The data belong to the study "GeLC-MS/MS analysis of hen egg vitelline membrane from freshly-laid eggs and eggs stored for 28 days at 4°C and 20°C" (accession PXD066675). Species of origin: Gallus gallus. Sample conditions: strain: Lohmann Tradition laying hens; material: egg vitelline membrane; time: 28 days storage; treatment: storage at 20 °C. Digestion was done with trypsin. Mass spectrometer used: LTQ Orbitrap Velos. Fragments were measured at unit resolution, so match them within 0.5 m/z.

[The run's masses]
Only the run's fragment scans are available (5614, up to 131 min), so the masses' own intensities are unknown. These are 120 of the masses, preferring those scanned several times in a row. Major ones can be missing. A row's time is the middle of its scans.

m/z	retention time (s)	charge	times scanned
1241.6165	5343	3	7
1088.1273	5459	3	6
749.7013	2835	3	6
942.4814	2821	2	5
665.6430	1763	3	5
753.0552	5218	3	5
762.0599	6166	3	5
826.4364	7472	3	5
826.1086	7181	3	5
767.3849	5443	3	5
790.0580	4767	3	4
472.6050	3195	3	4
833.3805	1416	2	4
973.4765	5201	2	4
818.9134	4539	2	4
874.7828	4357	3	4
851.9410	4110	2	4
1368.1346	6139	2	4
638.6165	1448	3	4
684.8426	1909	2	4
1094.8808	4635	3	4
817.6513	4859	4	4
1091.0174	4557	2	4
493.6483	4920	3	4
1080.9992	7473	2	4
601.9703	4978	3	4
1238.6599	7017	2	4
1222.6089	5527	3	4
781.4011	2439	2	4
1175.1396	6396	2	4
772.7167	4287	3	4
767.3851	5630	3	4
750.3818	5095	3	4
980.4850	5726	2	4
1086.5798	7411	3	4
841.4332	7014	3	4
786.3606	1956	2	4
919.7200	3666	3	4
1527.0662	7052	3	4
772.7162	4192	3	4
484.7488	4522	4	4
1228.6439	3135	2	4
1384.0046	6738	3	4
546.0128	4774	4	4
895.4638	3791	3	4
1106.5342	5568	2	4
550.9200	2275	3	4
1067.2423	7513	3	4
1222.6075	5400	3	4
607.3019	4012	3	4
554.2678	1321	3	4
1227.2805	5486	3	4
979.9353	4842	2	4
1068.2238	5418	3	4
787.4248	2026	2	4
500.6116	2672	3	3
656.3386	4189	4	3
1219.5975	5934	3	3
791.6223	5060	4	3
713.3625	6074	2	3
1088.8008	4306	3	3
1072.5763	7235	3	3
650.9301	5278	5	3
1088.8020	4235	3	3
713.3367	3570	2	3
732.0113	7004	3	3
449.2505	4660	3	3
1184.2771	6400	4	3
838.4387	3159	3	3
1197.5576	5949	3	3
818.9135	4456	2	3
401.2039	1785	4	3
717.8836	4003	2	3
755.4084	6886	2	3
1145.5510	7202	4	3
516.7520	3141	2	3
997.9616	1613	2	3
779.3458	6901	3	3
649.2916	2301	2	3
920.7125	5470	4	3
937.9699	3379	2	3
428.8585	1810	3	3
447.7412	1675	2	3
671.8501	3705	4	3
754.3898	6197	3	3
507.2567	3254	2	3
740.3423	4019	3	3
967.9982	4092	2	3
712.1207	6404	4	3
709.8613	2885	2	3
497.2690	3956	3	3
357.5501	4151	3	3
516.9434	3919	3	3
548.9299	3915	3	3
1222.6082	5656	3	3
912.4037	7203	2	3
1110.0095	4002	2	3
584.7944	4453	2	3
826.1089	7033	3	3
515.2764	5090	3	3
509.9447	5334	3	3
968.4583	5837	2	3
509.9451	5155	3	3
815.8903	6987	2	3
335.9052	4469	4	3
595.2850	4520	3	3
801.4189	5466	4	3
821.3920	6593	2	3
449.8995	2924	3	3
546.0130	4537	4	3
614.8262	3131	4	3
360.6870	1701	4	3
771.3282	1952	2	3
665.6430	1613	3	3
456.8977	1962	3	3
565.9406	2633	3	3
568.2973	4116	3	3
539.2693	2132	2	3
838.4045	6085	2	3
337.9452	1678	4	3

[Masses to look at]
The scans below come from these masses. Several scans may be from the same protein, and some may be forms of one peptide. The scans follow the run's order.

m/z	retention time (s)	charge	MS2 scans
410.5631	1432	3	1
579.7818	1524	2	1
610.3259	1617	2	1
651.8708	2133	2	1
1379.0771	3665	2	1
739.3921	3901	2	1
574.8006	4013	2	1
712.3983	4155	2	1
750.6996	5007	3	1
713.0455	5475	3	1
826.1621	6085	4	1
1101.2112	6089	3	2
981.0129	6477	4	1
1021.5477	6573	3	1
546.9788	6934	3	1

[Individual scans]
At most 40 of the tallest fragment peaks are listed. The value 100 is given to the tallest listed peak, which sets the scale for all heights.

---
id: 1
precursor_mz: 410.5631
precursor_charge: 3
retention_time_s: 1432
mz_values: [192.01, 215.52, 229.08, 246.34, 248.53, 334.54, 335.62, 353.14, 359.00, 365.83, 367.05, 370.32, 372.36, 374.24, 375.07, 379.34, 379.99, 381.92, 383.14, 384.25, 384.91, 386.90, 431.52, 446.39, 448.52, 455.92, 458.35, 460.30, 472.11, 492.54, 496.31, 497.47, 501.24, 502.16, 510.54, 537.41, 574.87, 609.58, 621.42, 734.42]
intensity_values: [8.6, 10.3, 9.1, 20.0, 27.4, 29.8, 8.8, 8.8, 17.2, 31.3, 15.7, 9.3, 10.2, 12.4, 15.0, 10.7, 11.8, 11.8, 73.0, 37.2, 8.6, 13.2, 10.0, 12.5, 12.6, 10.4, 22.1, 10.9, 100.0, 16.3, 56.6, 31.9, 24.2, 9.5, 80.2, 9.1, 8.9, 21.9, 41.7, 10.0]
Putative IDs:
  RDSVYILHAR | 99%
From: Zona pellucida glycoprotein 1 (ZP1, A0A8V0Z7G6)
Fragment annotation:
y2: 246.34
y3: 383.14
y6++: 386.90
b4: 458.35
y4: 496.31
y9++: 537.41
y5: 609.58
b5: 621.42
b6: 734.42

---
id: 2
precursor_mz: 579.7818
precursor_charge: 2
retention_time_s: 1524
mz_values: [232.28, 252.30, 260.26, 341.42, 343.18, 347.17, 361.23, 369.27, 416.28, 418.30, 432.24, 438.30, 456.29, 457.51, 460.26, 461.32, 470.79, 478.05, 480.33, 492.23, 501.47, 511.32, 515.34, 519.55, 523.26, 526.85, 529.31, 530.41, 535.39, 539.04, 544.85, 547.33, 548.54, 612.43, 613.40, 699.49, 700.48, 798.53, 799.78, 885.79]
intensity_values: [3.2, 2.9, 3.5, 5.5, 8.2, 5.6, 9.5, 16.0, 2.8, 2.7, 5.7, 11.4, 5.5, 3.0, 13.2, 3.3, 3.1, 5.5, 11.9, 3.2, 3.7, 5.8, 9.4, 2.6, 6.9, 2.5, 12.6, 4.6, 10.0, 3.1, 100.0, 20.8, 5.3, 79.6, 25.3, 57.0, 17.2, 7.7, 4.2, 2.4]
Putative IDs:
  LSC(cam)VSPPGRDA | 99%
From: Zona pellucida glycoprotein 1 (ZP1, A0A8V0Z7G6)
Fragment annotation:
b3-H2O: 343.18
y3 or b3: 361.23
y4: 418.30
a4: 432.24
b4: 460.26
b4 iso1: 461.32
y5: 515.34
b5-H2O: 529.31
b5-H2O iso1: 530.41
b10++: 535.39
b5: 547.33
y6: 612.43
y6 iso1: 613.40
y7: 699.49
y7 iso1: 700.48

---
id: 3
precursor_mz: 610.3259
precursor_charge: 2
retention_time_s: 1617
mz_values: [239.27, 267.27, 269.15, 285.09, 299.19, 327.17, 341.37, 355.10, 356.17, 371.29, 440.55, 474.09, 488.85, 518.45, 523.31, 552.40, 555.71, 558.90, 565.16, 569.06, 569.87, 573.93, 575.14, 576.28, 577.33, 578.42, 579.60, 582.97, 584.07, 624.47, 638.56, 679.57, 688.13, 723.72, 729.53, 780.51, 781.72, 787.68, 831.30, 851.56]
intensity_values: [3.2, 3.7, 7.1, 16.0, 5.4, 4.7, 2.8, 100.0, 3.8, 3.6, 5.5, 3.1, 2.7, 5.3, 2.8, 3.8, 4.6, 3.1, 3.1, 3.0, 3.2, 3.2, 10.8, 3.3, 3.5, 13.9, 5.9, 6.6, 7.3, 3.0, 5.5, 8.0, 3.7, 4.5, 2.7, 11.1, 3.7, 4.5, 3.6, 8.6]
Putative IDs:
  IAALATTGQM(ox)AR | 90%
From: Vitellogenin-1 (VTG1, P87498)
Fragment annotation:
a4: 341.37
b5: 440.55
y5: 578.42
y5 iso1: 579.60
b7-H2O: 624.47
y6: 679.57
y7: 780.51
y8: 851.56

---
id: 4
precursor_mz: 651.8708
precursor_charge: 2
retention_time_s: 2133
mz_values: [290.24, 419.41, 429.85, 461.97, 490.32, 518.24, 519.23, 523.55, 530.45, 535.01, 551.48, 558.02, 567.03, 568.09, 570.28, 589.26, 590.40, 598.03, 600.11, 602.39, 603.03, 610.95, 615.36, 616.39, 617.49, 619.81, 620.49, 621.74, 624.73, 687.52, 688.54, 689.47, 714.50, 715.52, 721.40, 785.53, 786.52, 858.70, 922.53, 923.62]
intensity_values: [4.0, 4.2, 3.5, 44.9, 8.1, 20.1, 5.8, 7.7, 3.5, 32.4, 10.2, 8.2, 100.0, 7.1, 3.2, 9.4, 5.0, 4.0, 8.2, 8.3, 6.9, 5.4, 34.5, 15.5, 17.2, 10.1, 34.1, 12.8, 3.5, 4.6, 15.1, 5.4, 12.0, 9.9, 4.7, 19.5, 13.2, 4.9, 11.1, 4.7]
Putative IDs:
  VAPLHAVPM(ox)PVR | 98%
From: a variant or close relative of OvoglobulinG2 type AA (G2, I0J172)
Fragment annotation:
y8++: 461.97
a5: 490.32
y4 or b5: 518.24
y10++: 567.03
b6: 589.26
y11++: 602.39
y5: 615.36
y5 iso1: 616.39
b7: 688.54
b7 iso1: 689.47
y6: 714.50
y7 or b8: 785.53
y8: 922.53
y8 iso1: 923.62

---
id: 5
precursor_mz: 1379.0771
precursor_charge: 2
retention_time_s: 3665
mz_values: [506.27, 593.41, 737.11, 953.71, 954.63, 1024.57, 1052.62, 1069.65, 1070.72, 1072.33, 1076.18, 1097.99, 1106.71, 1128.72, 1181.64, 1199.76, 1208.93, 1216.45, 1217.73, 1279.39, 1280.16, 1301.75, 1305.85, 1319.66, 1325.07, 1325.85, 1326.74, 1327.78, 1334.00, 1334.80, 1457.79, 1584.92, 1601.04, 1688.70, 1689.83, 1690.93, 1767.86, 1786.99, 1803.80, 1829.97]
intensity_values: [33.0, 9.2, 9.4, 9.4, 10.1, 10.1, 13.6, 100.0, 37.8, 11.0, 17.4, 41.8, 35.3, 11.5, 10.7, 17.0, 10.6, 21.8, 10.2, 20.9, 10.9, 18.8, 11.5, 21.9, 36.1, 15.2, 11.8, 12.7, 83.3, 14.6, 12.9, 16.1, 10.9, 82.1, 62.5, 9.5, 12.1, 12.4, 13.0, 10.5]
Putative IDs:
  LSC(cam)VSPPGRDAC(cam)LQAGC(cam)C(cam)FDDTDR | 90%
From: Zona pellucida glycoprotein 1 (ZP1, A0A8V0Z7G6)
Fragment annotation:
y4: 506.27
b9: 954.63
b10-NH3: 1052.62
b10: 1069.65
b10 iso1: 1070.72
y10: 1216.45
y22++: 1279.39
y12: 1457.79
a15: 1584.92
y14: 1688.70
y14 iso1: 1689.83
y15: 1803.80
b17: 1829.97

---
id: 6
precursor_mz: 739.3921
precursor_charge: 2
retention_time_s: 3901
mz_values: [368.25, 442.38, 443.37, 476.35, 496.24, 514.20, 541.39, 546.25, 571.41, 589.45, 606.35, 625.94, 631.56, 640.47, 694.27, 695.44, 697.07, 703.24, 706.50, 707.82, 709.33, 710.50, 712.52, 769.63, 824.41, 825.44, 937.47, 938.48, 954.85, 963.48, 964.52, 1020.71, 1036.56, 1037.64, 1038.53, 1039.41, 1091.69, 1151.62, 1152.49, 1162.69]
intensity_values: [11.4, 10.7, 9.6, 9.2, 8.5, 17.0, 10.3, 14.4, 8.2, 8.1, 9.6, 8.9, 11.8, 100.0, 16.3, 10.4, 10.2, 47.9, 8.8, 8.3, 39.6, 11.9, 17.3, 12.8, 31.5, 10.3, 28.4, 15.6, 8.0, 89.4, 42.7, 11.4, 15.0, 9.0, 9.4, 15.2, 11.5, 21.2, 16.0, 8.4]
Putative IDs:
  VVKDVLDYFHSR | 99%
From: Retinoic acid receptor responder protein 2 (A0A0K0PUH6)
Fragment annotation:
b4: 442.38
b5: 541.39
y4: 546.25
y10++: 640.47
y5: 709.33
y5 iso1: 710.50
b7: 769.63
y6: 824.41
y6 iso1: 825.44
y7: 937.47
y7 iso1: 938.48
y8: 1036.56
y8 iso1: 1037.64
y9: 1151.62
y9 iso1: 1152.49

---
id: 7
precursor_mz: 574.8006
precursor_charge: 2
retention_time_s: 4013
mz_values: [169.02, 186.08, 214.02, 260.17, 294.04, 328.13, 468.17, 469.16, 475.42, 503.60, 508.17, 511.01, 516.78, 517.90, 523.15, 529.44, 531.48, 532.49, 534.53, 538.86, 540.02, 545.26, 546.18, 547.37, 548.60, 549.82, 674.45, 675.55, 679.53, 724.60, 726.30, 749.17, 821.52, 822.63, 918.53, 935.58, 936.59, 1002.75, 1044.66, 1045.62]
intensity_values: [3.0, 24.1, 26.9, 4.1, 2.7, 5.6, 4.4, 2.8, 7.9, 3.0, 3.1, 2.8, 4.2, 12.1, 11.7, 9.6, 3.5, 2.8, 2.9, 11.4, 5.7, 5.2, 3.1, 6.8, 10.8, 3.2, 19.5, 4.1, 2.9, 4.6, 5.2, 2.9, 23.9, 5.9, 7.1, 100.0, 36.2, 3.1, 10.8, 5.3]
Putative IDs:
  NVNFDGEILK | 99%
From: Vitellogenin-1 (VTG1, P87498)
Fragment annotation:
a2: 186.08
b2: 214.02
y2: 260.17
b3: 328.13
b4: 475.42
y9++: 517.90
y6: 674.45
y6 iso1: 675.55
y7: 821.52
y7 iso1: 822.63
y8-NH3: 918.53
y8: 935.58
y8 iso1: 936.59
b9: 1002.75

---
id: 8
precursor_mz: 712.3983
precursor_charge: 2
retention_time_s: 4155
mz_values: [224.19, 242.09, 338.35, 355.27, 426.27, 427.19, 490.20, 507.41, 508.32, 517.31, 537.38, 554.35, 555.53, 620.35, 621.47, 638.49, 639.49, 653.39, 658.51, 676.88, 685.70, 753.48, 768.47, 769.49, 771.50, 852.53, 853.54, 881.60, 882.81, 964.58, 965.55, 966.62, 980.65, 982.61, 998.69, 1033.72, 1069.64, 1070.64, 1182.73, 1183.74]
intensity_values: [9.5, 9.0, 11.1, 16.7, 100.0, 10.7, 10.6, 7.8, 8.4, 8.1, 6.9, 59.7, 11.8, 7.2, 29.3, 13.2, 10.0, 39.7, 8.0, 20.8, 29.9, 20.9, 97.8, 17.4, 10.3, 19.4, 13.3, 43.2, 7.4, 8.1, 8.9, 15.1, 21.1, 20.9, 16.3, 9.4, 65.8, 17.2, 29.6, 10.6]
Putative IDs:
  QLISTIDVQPGPR | 99%
From: Zona pellucida glycoprotein 1 (ZP1, A0A8V0Z7G6)
Fragment annotation:
b2-H2O: 224.19
b2: 242.09
b3-NH3: 338.35
b3: 355.27
y4: 426.27
y4 iso1: 427.19
y5-NH3: 537.38
y5: 554.35
y5 iso1: 555.53
b6-H2O: 638.49
y6: 653.39
b7-H2O: 753.48
y7: 768.47
y7 iso1: 769.49
b7: 771.50
b8-H2O: 852.53
y8: 881.60
y9-H2O: 964.58
y9-NH3: 965.55
b9-H2O: 980.65
y9: 982.61
b9: 998.69
y10: 1069.64
y10 iso1: 1070.64
y11: 1182.73
y11 iso1: 1183.74

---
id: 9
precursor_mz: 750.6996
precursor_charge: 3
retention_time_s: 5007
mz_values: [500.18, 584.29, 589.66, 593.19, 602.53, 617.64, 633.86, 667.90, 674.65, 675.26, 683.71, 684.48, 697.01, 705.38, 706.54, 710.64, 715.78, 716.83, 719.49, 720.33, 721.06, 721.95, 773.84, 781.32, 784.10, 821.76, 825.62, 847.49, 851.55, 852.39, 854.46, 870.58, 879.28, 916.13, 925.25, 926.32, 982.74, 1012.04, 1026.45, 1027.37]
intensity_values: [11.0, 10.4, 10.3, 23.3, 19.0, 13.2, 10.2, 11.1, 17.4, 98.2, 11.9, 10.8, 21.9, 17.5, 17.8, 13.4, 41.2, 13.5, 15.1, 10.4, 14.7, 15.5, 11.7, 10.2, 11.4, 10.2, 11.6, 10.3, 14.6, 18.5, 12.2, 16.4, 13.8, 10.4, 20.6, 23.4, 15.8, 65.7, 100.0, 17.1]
Putative IDs:
  AQSDFGVDTKSDFHLFGPPGK | 90%
From: Ovotransferrin (P02789)
Fragment annotation:
y6: 602.53
b7: 705.38
y13++ or y7: 715.78
y14++: 773.84
y16++: 851.55
y8: 852.39
y17++: 925.25
y18++: 982.74
y19++: 1026.45

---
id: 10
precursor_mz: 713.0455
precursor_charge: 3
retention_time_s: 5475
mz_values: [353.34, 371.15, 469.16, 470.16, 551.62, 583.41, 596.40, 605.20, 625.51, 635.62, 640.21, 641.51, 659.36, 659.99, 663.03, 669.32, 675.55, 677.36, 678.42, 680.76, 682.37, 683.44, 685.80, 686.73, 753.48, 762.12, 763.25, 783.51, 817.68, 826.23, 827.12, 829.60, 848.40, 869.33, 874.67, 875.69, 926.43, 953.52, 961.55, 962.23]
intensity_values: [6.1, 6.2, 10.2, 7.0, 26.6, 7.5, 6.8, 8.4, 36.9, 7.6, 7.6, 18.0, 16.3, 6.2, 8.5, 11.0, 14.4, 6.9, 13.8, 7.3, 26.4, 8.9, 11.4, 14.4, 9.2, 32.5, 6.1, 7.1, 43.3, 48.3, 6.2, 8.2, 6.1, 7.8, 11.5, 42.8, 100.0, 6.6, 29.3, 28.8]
Putative IDs:
  NTATVQC(cam)LPEGHFVLVVPR | 99%
From: Zona pellucida glycoprotein 1 (ZP1, A0A8V0Z7G6)
Fragment annotation:
y3-H2O: 353.34
b5-H2O: 469.16
y5: 583.41
y11++: 625.51
y17+++: 641.51
y6: 682.37
y6 iso1: 683.44
y13++: 762.12
y14++: 826.23
y7: 829.60
y15++: 875.69
y16++: 926.43
y17++: 961.55

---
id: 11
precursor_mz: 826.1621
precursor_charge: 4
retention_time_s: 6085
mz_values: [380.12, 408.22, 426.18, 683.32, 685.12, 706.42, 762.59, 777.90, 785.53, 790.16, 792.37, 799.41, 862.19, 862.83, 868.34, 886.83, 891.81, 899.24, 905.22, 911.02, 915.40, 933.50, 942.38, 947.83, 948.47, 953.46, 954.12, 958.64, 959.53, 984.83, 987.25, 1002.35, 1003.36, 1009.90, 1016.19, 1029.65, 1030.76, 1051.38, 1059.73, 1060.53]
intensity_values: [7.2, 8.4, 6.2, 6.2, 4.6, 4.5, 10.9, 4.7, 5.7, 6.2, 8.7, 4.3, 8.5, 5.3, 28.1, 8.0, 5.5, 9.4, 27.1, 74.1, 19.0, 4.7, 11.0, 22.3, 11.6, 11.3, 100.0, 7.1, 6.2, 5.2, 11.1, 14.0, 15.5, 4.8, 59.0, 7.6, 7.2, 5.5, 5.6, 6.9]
Putative IDs:
  EQSVEGAVERVDSSGTFVQLHLNLAQTAC(cam)R | 90%
From: Retinoic acid receptor responder protein 2 (A0A0K0PUH6)
Fragment annotation:
b4-H2O: 426.18
b7-H2O: 683.32
y6: 706.42
y13++: 762.59
y15++: 886.83
y8-H2O or y16++: 915.40
y8: 933.50
y17++: 958.64
y18++: 1002.35
b19++: 1003.36
y19++: 1059.73

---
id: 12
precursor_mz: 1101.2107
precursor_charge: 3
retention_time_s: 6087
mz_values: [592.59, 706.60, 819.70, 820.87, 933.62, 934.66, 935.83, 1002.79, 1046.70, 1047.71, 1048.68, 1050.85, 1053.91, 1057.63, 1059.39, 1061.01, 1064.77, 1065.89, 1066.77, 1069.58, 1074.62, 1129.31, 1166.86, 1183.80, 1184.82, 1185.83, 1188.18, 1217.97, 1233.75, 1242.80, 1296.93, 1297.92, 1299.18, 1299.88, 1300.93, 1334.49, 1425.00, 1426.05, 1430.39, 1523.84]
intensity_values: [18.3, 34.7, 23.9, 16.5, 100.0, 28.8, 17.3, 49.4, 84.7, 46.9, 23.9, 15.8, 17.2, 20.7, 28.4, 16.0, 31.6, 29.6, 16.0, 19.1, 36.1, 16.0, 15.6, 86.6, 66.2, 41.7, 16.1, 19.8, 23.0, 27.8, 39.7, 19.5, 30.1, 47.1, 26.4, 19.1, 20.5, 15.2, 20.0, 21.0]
Putative IDs:
  EQSVEGAVERVDSSGTFVQLHLNLAQTAC(cam)R | 90%
From: Retinoic acid receptor responder protein 2 (A0A0K0PUH6)
Fragment annotation:
y10++: 592.59
y6: 706.60
y7: 819.70
y8: 933.62
y8 iso1: 934.66
y9: 1046.70
y9 iso1: 1047.71
y19-H2O++: 1050.85
b11-H2O or y10-NH3: 1166.86
y10: 1183.80
y11: 1296.93
y11 iso1: 1297.92
b12: 1299.88
b12 iso1: 1300.93
b25++: 1334.49
y12: 1425.00
y12 iso1: 1426.05
y13: 1523.84

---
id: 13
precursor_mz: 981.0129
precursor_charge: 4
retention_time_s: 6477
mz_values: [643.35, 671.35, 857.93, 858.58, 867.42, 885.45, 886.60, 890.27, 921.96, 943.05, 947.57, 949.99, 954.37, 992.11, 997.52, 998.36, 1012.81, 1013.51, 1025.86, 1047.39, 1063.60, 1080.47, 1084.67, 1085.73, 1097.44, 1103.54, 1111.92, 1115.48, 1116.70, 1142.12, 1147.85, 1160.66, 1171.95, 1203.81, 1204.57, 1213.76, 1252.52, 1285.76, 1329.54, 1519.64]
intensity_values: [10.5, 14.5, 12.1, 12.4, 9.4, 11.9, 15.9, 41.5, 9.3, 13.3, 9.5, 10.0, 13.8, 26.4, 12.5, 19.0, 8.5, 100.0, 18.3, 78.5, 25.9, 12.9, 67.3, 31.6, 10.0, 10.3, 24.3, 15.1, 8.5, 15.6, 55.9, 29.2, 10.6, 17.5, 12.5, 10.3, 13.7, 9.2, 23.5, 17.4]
Putative IDs:
  APDC(cam)GGILTPLGLSYLAEVSKPHAEVVLRQDLM(ox)AQR | 90%
From: OvoglobulinG2 type AA (G2, I0J172)
Fragment annotation:
b7: 671.35
b9-H2O: 867.42
b9: 885.45
y15++: 890.27
y25+++: 943.05
a10 or y16++: 954.37
y17++: 997.52
y18++: 1047.39
y29+++: 1084.67
y19++ or b22-H2O++: 1111.92
y21++: 1203.81

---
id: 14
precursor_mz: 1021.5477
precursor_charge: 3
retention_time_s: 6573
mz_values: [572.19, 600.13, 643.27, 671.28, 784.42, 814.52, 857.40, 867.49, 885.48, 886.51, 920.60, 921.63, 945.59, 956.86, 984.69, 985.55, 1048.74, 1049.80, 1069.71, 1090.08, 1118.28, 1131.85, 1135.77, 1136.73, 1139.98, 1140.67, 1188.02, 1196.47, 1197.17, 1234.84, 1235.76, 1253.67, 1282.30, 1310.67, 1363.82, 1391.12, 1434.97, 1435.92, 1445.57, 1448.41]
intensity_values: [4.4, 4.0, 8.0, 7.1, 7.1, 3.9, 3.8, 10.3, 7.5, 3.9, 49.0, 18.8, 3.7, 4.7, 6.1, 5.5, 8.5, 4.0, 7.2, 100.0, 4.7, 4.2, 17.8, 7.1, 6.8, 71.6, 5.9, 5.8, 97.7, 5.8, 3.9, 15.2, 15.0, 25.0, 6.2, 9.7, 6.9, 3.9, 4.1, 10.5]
Putative IDs:
  APDC(cam)GGILTPLGLSYLAEVSKPHAEVVLR | 90%
From: OvoglobulinG2 type AA (G2, I0J172)
Fragment annotation:
a7: 643.27
b7: 671.28
b8: 784.42
b9-H2O: 867.49
b9: 885.48
b9 iso1: 886.51
y8: 920.60
y8 iso1: 921.63
y18++: 984.69
y9: 1048.74
y9 iso1: 1049.80
y20++: 1090.08
y10: 1135.77
y10 iso1: 1136.73
y22++: 1197.17
y11: 1234.84
y11 iso1: 1235.76
y23++: 1253.67
y25++: 1310.67
y12: 1363.82
y13: 1434.97

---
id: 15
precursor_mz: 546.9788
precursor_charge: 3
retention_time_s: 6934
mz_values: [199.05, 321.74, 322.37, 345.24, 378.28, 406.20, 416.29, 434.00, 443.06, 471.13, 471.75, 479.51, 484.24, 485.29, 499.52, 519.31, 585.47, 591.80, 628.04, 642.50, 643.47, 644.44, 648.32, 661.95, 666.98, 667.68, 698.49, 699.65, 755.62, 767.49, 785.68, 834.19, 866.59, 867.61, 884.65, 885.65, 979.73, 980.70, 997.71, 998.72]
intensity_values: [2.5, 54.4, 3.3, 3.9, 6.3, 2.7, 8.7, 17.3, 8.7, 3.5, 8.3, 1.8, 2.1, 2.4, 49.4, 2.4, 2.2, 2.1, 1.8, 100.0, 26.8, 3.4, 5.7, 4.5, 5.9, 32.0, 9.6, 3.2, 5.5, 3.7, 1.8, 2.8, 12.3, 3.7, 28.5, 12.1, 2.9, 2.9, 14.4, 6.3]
Putative IDs:
  VADLWLSVIPEAGLR | 99%
From: OvoglobulinG2 type AA (G2, I0J172)
Fragment annotation:
y6++: 321.74
y3: 345.24
y7++: 378.28
y4: 416.29
b8-H2O++: 434.00
b8++: 443.06
y9++: 471.75
b9++: 499.52
b5: 585.47
y6: 642.50
y6 iso1: 643.47
b13-H2O++: 667.68
b6: 698.49
b6 iso1: 699.65
y7: 755.62
b7-H2O: 767.49
b7: 785.68
b8-H2O: 866.59
b8-H2O iso1: 867.61
b8: 884.65
b8 iso1: 885.65
b9-H2O: 979.73
b9: 997.71
b9 iso1: 998.72

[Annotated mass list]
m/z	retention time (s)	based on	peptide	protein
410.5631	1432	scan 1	RDSVYILHAR	ZP1
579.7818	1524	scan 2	LSC(cam)VSPPGRDA	ZP1
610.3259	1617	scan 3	IAALATTGQM(ox)AR	VTG1
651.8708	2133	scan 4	VAPLHAVPM(ox)PVR	a variant or close relative of OvoglobulinG2 type AA (I0J172)
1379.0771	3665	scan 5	LSC(cam)VSPPGRDAC(cam)LQAGC(cam)C(cam)FDDTDR	ZP1
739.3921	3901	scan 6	VVKDVLDYFHSR	Retinoic acid receptor responder protein 2 (A0A0K0PUH6)
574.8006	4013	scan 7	NVNFDGEILK	VTG1
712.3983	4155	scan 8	QLISTIDVQPGPR	ZP1
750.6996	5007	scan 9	AQSDFGVDTKSDFHLFGPPGK	Ovotransferrin (P02789)
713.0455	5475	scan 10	NTATVQC(cam)LPEGHFVLVVPR	ZP1
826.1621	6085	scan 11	EQSVEGAVERVDSSGTFVQLHLNLAQTAC(cam)R	Retinoic acid receptor responder protein 2 (A0A0K0PUH6)
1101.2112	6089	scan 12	EQSVEGAVERVDSSGTFVQLHLNLAQTAC(cam)R	Retinoic acid receptor responder protein 2 (A0A0K0PUH6)
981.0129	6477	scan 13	APDC(cam)GGILTPLGLSYLAEVSKPHAEVVLRQDLM(ox)AQR	OvoglobulinG2 type AA (I0J172)
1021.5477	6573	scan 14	APDC(cam)GGILTPLGLSYLAEVSKPHAEVVLR	OvoglobulinG2 type AA (I0J172)
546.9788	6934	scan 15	VADLWLSVIPEAGLR	OvoglobulinG2 type AA (I0J172)

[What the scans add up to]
- Scans 1, 2, 5, 8 and 10: 5 peptides of Zona pellucida glycoprotein 1 (ZP1, A0A8V0Z7G6). These scans cover residues 655-678, 686-704, 760-772 and 777-786 of its 1100 residues.
- Scans 3 and 7: 2 peptides of Vitellogenin-1 (VTG1, P87498). These scans cover residues 1513-1524 and 1757-1766 of its 1912 residues.
- Scans 4, 13, 14 and 15: 4 peptides of OvoglobulinG2 type AA (G2, I0J172) or of its close relatives.
- Scans 6, 11 and 12: 2 peptides of Retinoic acid receptor responder protein 2 (A0A0K0PUH6). These scans cover residues 26-37 and 46-75 of its 162 residues.